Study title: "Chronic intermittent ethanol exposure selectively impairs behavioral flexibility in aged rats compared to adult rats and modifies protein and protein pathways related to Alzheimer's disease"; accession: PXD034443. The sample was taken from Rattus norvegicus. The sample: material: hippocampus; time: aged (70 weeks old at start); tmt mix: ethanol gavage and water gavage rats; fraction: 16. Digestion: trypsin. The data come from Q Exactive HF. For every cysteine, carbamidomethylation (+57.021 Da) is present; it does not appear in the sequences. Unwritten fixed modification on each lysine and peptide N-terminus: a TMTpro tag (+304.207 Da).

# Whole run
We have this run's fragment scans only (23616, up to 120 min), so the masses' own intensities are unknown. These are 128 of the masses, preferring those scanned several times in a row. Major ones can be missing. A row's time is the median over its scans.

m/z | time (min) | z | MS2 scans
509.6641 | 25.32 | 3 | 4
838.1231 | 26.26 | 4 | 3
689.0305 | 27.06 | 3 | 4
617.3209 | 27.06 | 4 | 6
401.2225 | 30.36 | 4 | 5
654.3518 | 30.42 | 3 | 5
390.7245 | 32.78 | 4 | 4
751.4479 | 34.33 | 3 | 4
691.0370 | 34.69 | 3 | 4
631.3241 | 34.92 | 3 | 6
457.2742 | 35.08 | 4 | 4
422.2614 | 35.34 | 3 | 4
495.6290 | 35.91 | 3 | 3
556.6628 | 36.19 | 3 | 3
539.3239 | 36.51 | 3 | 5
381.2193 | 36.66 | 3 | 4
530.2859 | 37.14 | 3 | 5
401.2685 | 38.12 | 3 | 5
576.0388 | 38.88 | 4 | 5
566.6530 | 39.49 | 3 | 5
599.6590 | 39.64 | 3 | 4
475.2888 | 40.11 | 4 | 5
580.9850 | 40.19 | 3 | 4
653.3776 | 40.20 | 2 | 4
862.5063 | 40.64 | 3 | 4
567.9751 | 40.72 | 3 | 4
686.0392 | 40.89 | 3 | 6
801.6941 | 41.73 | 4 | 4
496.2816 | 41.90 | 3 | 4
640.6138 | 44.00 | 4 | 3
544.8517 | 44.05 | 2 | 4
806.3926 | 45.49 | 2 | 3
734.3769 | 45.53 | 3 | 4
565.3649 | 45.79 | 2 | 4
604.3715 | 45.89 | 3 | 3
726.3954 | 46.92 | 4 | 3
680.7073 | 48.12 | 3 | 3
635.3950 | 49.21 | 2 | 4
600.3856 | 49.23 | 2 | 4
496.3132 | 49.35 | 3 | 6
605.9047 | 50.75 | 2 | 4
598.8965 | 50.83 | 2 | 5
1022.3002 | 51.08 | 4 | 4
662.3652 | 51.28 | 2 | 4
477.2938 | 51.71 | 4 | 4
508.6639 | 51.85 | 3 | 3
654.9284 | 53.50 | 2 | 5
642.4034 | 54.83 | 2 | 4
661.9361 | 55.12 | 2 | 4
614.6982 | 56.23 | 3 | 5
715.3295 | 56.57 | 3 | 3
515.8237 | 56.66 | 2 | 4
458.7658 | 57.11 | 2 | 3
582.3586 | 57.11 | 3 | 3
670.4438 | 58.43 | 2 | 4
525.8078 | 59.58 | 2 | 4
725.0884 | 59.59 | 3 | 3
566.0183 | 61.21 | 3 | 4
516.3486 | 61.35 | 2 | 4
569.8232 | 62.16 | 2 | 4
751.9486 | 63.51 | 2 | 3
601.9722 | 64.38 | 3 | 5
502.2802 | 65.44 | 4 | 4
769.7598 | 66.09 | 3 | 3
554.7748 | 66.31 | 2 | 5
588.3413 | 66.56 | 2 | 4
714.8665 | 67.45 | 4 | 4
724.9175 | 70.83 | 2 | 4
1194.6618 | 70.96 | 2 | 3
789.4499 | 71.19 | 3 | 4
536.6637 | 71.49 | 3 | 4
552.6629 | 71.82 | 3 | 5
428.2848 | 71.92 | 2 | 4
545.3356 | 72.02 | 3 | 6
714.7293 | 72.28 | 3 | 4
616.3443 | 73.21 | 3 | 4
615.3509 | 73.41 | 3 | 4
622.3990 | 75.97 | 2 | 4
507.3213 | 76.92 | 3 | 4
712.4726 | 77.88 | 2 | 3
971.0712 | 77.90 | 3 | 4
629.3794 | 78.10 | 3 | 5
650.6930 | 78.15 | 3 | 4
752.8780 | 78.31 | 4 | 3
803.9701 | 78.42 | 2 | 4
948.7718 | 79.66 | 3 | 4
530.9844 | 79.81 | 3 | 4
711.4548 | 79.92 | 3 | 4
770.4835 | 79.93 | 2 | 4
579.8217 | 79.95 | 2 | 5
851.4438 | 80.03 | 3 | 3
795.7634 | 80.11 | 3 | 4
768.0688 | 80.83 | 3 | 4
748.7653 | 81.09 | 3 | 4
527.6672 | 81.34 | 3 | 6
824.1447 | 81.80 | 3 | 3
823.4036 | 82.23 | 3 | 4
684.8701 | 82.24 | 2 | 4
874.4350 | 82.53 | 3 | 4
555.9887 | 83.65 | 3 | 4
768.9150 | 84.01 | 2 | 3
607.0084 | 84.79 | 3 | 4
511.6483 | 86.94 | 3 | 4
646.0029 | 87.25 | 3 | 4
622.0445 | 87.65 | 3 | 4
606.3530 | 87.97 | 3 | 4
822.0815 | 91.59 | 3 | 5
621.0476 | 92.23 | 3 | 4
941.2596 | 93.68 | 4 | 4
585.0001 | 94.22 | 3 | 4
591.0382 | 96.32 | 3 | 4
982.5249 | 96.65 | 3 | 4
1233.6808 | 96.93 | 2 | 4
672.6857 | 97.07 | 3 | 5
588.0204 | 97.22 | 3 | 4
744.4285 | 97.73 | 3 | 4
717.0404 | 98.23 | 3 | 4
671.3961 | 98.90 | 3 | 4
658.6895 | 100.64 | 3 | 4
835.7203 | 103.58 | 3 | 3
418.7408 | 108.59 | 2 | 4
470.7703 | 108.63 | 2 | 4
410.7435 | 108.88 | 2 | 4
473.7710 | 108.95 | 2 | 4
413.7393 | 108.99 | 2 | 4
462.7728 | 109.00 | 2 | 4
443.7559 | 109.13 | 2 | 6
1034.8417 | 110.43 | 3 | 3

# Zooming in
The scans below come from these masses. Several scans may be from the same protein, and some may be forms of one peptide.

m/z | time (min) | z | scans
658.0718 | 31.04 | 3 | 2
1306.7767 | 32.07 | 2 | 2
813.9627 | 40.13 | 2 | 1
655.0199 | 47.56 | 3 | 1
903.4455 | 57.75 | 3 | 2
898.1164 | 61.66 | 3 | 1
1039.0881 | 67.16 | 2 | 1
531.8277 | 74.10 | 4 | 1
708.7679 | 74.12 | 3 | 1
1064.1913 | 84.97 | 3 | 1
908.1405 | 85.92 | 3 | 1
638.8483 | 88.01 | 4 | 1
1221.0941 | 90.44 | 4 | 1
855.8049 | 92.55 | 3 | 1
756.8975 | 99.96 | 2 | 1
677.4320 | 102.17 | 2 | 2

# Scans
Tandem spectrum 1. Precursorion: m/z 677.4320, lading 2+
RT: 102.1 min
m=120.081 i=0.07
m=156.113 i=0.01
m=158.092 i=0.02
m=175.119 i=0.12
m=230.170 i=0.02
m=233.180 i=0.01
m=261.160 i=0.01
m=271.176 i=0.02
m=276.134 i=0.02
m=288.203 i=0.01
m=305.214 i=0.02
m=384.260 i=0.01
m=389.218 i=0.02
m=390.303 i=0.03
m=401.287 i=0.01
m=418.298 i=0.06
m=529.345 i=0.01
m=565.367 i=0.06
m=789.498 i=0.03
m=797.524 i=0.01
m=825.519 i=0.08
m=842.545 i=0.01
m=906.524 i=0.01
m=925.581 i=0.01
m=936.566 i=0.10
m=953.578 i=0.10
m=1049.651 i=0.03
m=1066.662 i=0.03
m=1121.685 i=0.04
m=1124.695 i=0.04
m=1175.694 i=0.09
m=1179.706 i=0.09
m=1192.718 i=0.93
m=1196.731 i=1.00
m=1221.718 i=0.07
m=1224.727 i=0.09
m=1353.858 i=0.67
Match: LFLFQLLR [99%]
Protein: ubiquitinyl hydrolase 1 (Usp11, A0A8L2QN44)
Fragment matches:
Imm-F: 120.081
y1-NH3: 158.092
y1: 175.119
y2-NH3: 271.176
y2: 288.203
intact tag: 305.214
y3-NH3: 384.260
a1: 390.303
y3: 401.287
b1: 418.298
y4: 529.345
b2: 565.367
y6: 789.498
a4: 797.524
b4: 825.519
a5: 925.581
y7: 936.566
b5: 953.578
b6: 1066.662
parent: 1353.858

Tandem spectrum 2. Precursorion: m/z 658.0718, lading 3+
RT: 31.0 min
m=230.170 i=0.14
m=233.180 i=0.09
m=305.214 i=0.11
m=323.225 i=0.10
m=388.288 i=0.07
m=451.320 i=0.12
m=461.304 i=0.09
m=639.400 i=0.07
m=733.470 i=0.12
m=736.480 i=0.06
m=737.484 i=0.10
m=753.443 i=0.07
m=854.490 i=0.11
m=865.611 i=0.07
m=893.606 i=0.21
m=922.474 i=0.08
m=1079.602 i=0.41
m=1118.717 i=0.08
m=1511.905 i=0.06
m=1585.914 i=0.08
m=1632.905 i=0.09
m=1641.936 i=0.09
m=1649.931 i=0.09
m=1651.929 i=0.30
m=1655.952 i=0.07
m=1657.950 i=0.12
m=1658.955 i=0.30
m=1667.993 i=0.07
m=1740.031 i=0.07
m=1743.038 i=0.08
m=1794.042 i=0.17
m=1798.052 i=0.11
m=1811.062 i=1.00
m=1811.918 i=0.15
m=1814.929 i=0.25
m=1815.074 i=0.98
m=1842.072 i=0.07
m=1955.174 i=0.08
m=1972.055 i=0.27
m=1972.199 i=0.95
Match: GVKPQTNSTK [99%]
Protein: Calcium/calmodulin-dependent protein kinase type II subunit beta (Camk2b, P08413)
Fragment matches:
intact tag: 305.214
y1: 451.320
b2: 461.304
y3: 639.400
y4: 753.443
y5: 854.490
a3: 865.611
b3: 893.606
y7: 1079.602
b5: 1118.717
y8: 1511.905
parent: 1972.199

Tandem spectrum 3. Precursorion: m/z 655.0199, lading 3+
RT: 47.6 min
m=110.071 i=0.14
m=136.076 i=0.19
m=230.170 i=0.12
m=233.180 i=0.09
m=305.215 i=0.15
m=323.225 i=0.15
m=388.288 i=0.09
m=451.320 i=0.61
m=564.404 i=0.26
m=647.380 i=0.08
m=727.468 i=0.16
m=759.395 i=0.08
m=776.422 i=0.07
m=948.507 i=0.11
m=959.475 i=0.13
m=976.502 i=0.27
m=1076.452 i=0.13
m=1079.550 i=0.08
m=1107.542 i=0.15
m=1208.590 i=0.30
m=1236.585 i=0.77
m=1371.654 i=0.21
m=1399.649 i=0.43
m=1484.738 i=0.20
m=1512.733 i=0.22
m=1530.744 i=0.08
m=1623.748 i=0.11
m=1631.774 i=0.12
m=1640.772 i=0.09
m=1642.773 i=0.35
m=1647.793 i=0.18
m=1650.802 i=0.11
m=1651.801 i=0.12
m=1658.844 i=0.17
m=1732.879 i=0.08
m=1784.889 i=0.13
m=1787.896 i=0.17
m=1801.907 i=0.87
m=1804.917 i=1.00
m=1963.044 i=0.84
Match: ARDEAEMEYLK [99%]
Protein: Merlin (Nf2, Q63648)
Fragment matches:
Imm-Y: 136.076
intact tag: 305.215
y1: 451.320
y2: 564.404
b3: 647.380
y3: 727.468
b4-NH3: 759.395
b4: 776.422
a6: 948.507
b6-NH3: 959.475
b6: 976.502
a7: 1079.550
b7: 1107.542
a8: 1208.590
b8: 1236.585
a9: 1371.654
b9: 1399.649
a10: 1484.738
b10: 1512.733
parent: 1963.044

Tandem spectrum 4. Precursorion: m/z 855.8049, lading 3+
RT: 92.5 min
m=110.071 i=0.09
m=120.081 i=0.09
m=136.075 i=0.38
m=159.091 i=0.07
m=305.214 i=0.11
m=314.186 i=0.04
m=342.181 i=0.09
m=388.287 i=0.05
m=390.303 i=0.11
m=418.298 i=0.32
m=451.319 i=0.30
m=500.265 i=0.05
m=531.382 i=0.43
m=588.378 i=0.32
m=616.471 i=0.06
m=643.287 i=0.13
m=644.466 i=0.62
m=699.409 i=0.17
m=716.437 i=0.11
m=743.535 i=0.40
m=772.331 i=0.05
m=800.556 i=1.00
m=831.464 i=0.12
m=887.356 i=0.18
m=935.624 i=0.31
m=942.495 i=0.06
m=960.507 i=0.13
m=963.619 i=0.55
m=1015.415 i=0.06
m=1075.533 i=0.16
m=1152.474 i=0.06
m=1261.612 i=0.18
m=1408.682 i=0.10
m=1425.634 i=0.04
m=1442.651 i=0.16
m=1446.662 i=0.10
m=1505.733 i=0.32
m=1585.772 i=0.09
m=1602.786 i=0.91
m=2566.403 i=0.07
Match: ILLVGYPPFWDEDQHK [99%]
Protein: Calcium/calmodulin-dependent protein kinase type II subunit beta (Camk2b, P08413) (or a close relative)
Fragment matches:
Imm-H: 110.071
Imm-F: 120.081
Imm-Y: 136.075
Imm-W: 159.091
intact tag: 305.214
int(PPF): 342.181
a1: 390.303
b1: 418.298
y1: 451.319
b2: 531.382
y2: 588.378
a3: 616.471
int(PPFWD): 643.287
b3: 644.466
y3-NH3: 699.409
y3: 716.437
b4: 743.535
int(PPFWDE): 772.331
b5: 800.556
y4: 831.464
a6: 935.624
y5-H2O: 942.495
y5: 960.507
b6: 963.619
y6: 1075.533
y7: 1261.612
y8: 1408.682
y9: 1505.733
y10-NH3: 1585.772
y10: 1602.786

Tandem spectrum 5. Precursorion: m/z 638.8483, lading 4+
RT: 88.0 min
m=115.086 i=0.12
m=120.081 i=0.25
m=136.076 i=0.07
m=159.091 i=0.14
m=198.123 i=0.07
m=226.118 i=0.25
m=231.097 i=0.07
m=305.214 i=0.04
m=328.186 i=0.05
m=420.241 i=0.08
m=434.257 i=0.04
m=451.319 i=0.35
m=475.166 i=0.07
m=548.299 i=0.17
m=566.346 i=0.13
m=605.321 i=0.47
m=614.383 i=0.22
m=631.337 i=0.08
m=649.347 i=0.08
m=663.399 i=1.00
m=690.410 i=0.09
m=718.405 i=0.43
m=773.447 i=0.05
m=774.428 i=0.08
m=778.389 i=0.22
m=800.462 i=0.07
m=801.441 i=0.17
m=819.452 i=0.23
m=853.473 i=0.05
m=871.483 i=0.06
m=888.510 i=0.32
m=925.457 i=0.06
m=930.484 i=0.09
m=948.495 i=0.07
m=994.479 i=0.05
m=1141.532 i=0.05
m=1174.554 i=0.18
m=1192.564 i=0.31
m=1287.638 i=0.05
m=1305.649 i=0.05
Match: DQGLTEEDIVFLPQPDK [99%]
Protein: Prostaglandin-H2 D-isomerase (Ptgds, P22057)
Fragment matches:
Imm-F: 120.081
int(PQ-CO): 198.123
int(PQ): 226.118
int(TE): 231.097
intact tag: 305.214
int(DIV): 328.186
b1: 420.241
y1: 451.319
int(TEED): 475.166
b2: 548.299
y2: 566.346
b3: 605.321
y3: 663.399
a4: 690.410
b4: 718.405
y4-H2O: 773.447
y4-NH3: 774.428
b5-H2O: 801.441
b5: 819.452
y5-NH3: 871.483
y5: 888.510
b6-H2O: 930.484
b6: 948.495
b8-H2O: 1174.554
b8: 1192.564
b9-H2O: 1287.638
b9: 1305.649

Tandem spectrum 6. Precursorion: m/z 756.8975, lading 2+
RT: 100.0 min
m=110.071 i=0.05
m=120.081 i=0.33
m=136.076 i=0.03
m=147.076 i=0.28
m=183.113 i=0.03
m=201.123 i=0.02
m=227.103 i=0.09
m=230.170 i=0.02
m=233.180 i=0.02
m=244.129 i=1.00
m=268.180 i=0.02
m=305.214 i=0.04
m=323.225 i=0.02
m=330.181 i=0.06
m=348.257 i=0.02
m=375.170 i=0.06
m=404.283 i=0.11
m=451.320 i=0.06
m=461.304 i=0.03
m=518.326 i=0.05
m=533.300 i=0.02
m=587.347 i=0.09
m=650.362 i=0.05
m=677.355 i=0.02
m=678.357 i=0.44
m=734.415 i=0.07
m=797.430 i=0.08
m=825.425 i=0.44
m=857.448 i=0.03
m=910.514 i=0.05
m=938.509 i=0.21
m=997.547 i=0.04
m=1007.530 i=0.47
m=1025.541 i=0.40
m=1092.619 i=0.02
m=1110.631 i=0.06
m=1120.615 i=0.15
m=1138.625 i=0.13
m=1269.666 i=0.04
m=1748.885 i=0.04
Match: VGGCFLSLMPQ [99%]
Protein: Rho guanine nucleotide exchange factor 7 (Arhgef7, O55043)
Fragment matches:
Imm-F: 120.081
y1: 147.076
int(LS-H2O): 183.113
int(LS): 201.123
y2-NH3: 227.103
y2: 244.129
intact tag: 305.214
y3: 375.170
b1: 404.283
b2: 461.304
b3: 518.326
a4: 650.362
b4: 678.357
a5: 797.430
b5: 825.425
a6: 910.514
b6: 938.509
a7: 997.547
b7-H2O: 1007.530
b7: 1025.541
a8: 1110.631
b8-H2O: 1120.615
b8: 1138.625
b9: 1269.666

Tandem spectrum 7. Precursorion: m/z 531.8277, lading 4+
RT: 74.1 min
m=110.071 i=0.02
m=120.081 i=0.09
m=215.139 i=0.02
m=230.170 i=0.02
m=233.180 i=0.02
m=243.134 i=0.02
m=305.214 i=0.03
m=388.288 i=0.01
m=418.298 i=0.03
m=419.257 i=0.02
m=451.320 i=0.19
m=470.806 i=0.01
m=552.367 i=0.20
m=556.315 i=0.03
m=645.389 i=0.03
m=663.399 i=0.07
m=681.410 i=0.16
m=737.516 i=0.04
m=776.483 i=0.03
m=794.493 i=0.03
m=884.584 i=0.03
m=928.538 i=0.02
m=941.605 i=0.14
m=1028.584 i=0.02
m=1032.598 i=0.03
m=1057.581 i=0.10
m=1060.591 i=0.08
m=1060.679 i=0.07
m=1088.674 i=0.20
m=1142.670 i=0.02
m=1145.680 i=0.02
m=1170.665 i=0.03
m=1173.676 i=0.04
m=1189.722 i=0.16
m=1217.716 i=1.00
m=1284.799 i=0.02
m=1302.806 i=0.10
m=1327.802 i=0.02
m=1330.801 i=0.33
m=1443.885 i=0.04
Match: KFGFEIIETK [99%]
Protein: N-alpha-acetyltransferase 50 (Naa50, A0A8I5ZQ10)
Fragment matches:
Imm-F: 120.081
int(EI-CO): 215.139
int(EI): 243.134
intact tag: 305.214
y1: 451.320
y2: 552.367
y3-H2O: 663.399
y3: 681.410
b1: 737.516
y4-H2O: 776.483
y4: 794.493
b2: 884.584
b3: 941.605
a4: 1060.679
b4: 1088.674
a5: 1189.722
b5: 1217.716
a6: 1302.806
b6: 1330.801
b7: 1443.885

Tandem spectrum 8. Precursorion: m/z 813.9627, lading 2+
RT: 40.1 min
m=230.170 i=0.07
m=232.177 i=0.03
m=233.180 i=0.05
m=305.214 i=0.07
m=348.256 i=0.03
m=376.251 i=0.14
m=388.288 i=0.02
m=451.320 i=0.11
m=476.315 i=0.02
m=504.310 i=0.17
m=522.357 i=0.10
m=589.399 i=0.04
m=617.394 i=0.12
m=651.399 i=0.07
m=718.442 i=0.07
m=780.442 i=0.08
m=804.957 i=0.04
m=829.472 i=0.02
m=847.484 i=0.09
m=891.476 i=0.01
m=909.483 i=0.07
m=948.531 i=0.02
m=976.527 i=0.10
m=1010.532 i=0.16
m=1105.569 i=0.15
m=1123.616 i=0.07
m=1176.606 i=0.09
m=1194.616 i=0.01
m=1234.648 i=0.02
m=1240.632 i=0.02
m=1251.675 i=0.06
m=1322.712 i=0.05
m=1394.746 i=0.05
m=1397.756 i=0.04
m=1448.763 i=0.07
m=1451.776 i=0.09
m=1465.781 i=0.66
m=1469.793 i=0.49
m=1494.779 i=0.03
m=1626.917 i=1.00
Match: AQITEEEAK [99%]
Protein: Merlin (Nf2, Q63648)
Fragment matches:
intact tag: 305.214
a1: 348.256
b1: 376.251
y1: 451.320
a2: 476.315
b2: 504.310
y2: 522.357
a3: 589.399
b3: 617.394
y3: 651.399
b4: 718.442
y4: 780.442
parent-H2O 2+: 804.957
b5-H2O: 829.472
b5: 847.484
y5-H2O: 891.476
y5: 909.483
a6: 948.531
b6: 976.527
y6: 1010.532
b7: 1105.569
y7: 1123.616
b8: 1176.606
y8-NH3: 1234.648
y8: 1251.675
parent: 1626.917

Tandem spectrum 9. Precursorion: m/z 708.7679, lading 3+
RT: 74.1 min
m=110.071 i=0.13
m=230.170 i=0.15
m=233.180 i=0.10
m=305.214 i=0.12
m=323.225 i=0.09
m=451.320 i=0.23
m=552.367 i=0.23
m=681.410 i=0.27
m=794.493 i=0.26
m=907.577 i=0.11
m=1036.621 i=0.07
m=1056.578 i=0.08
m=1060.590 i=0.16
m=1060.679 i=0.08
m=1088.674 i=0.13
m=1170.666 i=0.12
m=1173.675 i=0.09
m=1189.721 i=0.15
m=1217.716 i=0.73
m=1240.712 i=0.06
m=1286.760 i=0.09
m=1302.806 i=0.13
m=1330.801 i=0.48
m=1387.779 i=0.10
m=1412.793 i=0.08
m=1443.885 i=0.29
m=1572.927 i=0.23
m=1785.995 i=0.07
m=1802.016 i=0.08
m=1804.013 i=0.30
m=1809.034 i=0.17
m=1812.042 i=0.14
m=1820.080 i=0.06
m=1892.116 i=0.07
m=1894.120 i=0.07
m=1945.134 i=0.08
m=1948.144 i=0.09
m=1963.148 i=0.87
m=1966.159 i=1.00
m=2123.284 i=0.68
The same neutral mass as scan 7, at another charge and at about the same time. Shared peaks include that scan's b4, b5, b6, b7, y1, y2, y3 and y4.
Match: KFGFEIIETK [99%]
Protein: N-alpha-acetyltransferase 50 (Naa50, A0A8I5ZQ10)
Fragment matches:
intact tag: 305.214
y1: 451.320
y2: 552.367
y3: 681.410
y4: 794.493
y5: 907.577
y6: 1036.621
a4: 1060.679
b4: 1088.674
a5: 1189.721
b5: 1217.716
y8: 1240.712
a6: 1302.806
b6: 1330.801
y9: 1387.779
b7: 1443.885
b8: 1572.927

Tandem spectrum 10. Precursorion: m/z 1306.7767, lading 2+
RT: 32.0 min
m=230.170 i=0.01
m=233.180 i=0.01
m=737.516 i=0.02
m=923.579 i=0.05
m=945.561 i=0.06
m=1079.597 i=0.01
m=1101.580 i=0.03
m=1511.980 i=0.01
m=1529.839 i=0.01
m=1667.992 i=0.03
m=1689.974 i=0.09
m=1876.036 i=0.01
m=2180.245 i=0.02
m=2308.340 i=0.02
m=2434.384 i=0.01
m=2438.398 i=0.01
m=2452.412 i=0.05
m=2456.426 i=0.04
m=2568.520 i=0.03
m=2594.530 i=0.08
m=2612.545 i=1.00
Match: KADGVKPQTNSTK with a sodium ion in place of a proton (+21.982 Da) (unlocalised) [40%]; else anything else [60%]
Protein: Calcium/calmodulin-dependent protein kinase type II subunit beta (Camk2b, P08413), if the peptide is right
Fragment matches:
b1: 737.516
b3: 945.561
y7: 1079.597
y10: 1667.992
y12: 1876.036
parent: 2612.545

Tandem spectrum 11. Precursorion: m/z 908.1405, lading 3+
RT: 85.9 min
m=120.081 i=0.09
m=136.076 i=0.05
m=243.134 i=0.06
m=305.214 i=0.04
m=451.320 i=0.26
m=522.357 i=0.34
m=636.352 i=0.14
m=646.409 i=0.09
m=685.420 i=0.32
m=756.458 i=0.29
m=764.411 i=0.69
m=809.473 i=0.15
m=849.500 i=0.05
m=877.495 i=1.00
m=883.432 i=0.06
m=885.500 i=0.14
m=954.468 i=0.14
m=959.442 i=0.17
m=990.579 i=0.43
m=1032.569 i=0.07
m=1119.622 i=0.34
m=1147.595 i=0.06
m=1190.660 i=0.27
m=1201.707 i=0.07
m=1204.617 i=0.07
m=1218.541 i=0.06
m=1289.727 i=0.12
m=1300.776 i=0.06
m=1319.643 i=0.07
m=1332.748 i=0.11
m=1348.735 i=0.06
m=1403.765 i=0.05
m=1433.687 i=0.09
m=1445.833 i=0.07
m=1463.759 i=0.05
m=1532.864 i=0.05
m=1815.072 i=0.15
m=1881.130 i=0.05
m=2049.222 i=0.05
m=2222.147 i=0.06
Match: TTEQLIEAVNN(deam)GDFEAYAK [98%]
Protein: Calcium/calmodulin-dependent protein kinase type II subunit beta (Camk2b, P08413)
Fragment matches:
Imm-F: 120.081
Imm-Y: 136.076
int(IE): 243.134
intact tag: 305.214
y1: 451.320
y2: 522.357
b3: 636.352
y3: 685.420
y4: 756.458
b4: 764.411
a5: 849.500
b5: 877.495
y5: 885.500
b6: 990.579
y6: 1032.569
b7: 1119.622
y7: 1147.595
b8: 1190.660
y8: 1204.617
b9: 1289.727
y9: 1319.643
b10: 1403.765
y10: 1433.687

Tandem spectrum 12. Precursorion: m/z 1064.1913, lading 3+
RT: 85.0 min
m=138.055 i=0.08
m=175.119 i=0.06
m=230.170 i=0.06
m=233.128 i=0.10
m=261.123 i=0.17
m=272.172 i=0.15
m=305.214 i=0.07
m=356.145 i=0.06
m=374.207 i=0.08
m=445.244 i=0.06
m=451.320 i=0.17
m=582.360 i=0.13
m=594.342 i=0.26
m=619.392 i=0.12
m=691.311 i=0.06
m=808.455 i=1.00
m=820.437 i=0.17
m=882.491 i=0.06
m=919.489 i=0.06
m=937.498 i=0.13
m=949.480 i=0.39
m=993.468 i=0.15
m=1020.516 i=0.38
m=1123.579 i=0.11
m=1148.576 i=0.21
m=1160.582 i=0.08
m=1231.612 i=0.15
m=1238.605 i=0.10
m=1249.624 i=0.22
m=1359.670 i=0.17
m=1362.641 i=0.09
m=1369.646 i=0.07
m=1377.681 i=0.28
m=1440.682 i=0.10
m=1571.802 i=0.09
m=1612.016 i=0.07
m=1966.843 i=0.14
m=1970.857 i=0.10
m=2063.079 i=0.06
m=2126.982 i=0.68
Match: TTSPEEAQTQPYIAMDWEPEMK [99%]
Protein: ubiquitinyl hydrolase 1 (Usp11, A0A8L2QN44)
Fragment matches:
int(PY-CO): 233.128
int(PY): 261.123
intact tag: 305.214
int(PEE): 356.145
int(PYI): 374.207
int(PYIA): 445.244
y1: 451.320
y2: 582.360
b3: 594.342
int(PYIAMD): 691.311
y4: 808.455
b5: 820.437
y5-H2O: 919.489
y5: 937.498
b6: 949.480
b7: 1020.516
y6: 1123.579
b8: 1148.576
b9-H2O: 1231.612
y7: 1238.605
b9: 1249.624
b10-H2O: 1359.670
y8: 1369.646
b10: 1377.681
y9: 1440.682

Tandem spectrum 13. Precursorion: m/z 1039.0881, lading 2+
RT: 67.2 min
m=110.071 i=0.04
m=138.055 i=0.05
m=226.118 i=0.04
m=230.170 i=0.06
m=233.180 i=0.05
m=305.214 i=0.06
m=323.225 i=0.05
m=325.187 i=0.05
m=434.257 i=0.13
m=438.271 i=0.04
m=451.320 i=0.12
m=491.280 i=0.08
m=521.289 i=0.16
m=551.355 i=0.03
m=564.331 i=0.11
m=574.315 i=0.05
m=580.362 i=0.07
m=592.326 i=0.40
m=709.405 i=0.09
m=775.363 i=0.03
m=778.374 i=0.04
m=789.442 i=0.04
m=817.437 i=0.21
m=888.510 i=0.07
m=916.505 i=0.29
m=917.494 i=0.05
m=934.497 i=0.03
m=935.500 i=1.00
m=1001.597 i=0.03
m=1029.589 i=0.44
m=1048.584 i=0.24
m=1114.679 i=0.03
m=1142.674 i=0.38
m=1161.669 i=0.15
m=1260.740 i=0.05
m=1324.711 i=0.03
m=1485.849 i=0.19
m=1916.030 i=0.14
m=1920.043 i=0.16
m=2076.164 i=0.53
Match: ESAPQVLLPEEEK [99%]
Protein: Rho guanine nucleotide exchange factor 7 (Arhgef7, O55043)
Fragment matches:
int(PQ): 226.118
intact tag: 305.214
int(PQV): 325.187
b1: 434.257
int(PQVL): 438.271
y1: 451.320
b2: 521.289
int(PQVLL): 551.355
a3: 564.331
b3-H2O: 574.315
y2: 580.362
b3: 592.326
y3: 709.405
a5: 789.442
b5: 817.437
a6: 888.510
b6: 916.505
y5-H2O: 917.494
y5: 935.500
a7: 1001.597
b7: 1029.589
y6: 1048.584
a8: 1114.679
b8: 1142.674
y7: 1161.669
y8: 1260.740
y10: 1485.849

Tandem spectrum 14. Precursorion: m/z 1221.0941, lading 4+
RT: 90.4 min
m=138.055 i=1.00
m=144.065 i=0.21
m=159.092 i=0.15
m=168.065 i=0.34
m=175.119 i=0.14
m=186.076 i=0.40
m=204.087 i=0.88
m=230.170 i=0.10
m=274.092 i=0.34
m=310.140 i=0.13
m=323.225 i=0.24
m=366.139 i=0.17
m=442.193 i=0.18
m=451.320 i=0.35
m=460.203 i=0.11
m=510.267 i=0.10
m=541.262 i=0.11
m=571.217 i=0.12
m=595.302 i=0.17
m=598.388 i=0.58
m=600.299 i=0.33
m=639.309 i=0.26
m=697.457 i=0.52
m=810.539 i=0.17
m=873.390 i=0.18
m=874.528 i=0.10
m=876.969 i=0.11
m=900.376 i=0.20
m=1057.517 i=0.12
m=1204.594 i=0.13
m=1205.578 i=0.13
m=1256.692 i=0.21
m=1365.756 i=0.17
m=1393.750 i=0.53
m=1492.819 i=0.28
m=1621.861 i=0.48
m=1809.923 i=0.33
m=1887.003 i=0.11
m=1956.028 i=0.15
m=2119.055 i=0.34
Match: no confident match

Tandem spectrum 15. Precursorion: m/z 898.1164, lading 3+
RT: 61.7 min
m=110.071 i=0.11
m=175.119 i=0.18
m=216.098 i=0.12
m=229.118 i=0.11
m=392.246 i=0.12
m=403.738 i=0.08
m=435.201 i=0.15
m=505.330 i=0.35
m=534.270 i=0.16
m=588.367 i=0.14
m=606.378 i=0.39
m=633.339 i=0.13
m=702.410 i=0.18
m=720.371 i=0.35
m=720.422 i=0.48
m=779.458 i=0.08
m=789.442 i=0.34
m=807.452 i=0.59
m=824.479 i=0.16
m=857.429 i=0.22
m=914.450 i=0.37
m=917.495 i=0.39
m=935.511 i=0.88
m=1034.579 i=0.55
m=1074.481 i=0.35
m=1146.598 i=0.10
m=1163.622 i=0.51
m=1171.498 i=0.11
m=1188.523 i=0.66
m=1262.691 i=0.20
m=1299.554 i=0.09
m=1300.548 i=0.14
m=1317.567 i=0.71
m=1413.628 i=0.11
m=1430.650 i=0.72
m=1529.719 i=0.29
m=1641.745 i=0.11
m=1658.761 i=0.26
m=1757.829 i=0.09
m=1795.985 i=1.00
Match: SITNSQVEVLENCGHSVVMER [99%]
Protein: Monoacylglycerol lipase ABHD6 (Abhd6, Q5XI64)
Fragment matches:
Imm-H: 110.071
y1: 175.119
int(TN): 216.098
int(VE): 229.118
b1: 392.246
y3: 435.201
b2: 505.330
y4: 534.270
b3-H2O: 588.367
b3: 606.378
y5: 633.339
b4-H2O: 702.410
y6: 720.371
b4: 720.422
a5: 779.458
b5-H2O: 789.442
b5: 807.452
y7: 857.429
y8: 914.450
b6-H2O: 917.495
b6: 935.511
b7: 1034.579
y9: 1074.481
b8-NH3: 1146.598
b8: 1163.622
y10-NH3: 1171.498
y10: 1188.523
b9: 1262.691
y11-H2O: 1299.554
y11-NH3: 1300.548
y11: 1317.567
y12-NH3: 1413.628
y12: 1430.650
y13: 1529.719
y14-NH3: 1641.745
y14: 1658.761
y15: 1757.829

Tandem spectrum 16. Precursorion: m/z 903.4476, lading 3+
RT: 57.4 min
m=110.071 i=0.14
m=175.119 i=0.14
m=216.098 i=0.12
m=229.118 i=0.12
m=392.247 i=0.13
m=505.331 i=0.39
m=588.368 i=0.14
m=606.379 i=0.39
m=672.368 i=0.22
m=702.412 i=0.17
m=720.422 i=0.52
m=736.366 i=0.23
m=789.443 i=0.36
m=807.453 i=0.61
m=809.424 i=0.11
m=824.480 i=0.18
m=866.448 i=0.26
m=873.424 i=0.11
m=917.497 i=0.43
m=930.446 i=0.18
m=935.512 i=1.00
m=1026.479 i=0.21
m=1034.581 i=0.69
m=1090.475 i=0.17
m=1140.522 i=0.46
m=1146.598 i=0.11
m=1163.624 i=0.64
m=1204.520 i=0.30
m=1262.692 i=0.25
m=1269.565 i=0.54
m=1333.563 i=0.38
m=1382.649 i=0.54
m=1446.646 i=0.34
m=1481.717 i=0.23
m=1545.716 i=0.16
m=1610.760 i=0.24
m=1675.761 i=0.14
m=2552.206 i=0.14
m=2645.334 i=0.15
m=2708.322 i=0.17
Against scan 15, this peptide measures about 15.99 Da heavier. Shared peaks include that scan's b3, b4, b5, b6, b7, b8, b9 and y1. Shifted by that mass: scan 15's y6 to 736.366, y7 to 873.424, y8 to 930.446, y9 to 1090.475, y10 to 1204.520.
Match: SITNSQVEVLENCGHSVVM(ox)ER [99%]
Protein: Monoacylglycerol lipase ABHD6 (Abhd6, Q5XI64)
Fragment matches:
Imm-H: 110.071
y1: 175.119
int(TN): 216.098
int(VE): 229.118
b1: 392.247
b2: 505.331
b3-H2O: 588.368
b3: 606.379
y6-CH4SO: 672.368
b4-H2O: 702.412
b4: 720.422
y6: 736.366
b5-H2O: 789.443
b5: 807.453
y7-CH4SO: 809.424
y8-CH4SO: 866.448
y7: 873.424
b6-H2O: 917.497
y8: 930.446
b6: 935.512
y9-CH4SO: 1026.479
b7: 1034.581
y9: 1090.475
y10-CH4SO: 1140.522
b8-NH3: 1146.598
b8: 1163.624
y10: 1204.520
b9: 1262.692
y11-CH4SO: 1269.565
y11: 1333.563
y12-CH4SO: 1382.649
y12: 1446.646
y13-CH4SO: 1481.717
y13: 1545.716
y14-CH4SO: 1610.760
parent: 2708.322

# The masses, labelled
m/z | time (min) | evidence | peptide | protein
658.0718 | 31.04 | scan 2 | GVKPQTNSTK | Camk2b
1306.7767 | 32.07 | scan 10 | KADGVKPQTNSTK + a sodium ion in place of a proton (+21.982 Da) (site open) (only a guess) | Camk2b, if the peptide is right
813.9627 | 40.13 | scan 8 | AQITEEEAK | Nf2
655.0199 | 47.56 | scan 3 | ARDEAEMEYLK | Nf2
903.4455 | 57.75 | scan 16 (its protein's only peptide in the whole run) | SITNSQVEVLENCGHSVVM(ox)ER | Abhd6 (rests on one peptide)
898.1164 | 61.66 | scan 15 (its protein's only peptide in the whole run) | SITNSQVEVLENCGHSVVMER | Abhd6 (rests on one peptide)
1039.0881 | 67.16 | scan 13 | ESAPQVLLPEEEK | Arhgef7
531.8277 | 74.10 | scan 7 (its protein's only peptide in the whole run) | KFGFEIIETK | Naa50 (rests on one peptide)
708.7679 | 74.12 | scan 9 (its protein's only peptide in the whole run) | KFGFEIIETK | Naa50 (rests on one peptide)
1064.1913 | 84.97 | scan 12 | TTSPEEAQTQPYIAMDWEPEMK | Usp11
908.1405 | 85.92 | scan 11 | TTEQLIEAVNN(deam)GDFEAYAK | Camk2b
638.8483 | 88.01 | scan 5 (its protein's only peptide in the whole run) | DQGLTEEDIVFLPQPDK | Ptgds (rests on one peptide)
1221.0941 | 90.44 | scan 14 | unassigned | -
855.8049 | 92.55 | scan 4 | ILLVGYPPFWDEDQHK | Camk2b (or a close relative)
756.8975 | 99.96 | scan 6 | VGGCFLSLMPQ | Arhgef7
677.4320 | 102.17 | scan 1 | LFLFQLLR | Usp11

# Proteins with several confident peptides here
- Scans 1 and 12: 2 peptides of ubiquitinyl hydrolase 1 (Usp11, A0A8L2QN44). These scans cover residues 265-272 and 1185-1206 of its 1416 residues.
- Scans 2, 4 and 11: 3 peptides of Calcium/calmodulin-dependent protein kinase type II subunit beta (Camk2b, P08413). These scans cover residues 206-221, 351-360 and 417-435 of its 542 residues. 1 of the peptides could also come from a close relative. Scan 10 may belong here too.
- Scans 3 and 8: 2 peptides of Merlin (Nf2, Q63648). These scans cover residues 195-205 and 384-392 of its 586 residues.
- Scans 6 and 13: 2 peptides of Rho guanine nucleotide exchange factor 7 (Arhgef7, O55043). These scans cover residues 168-178 and 559-571 of its 646 residues.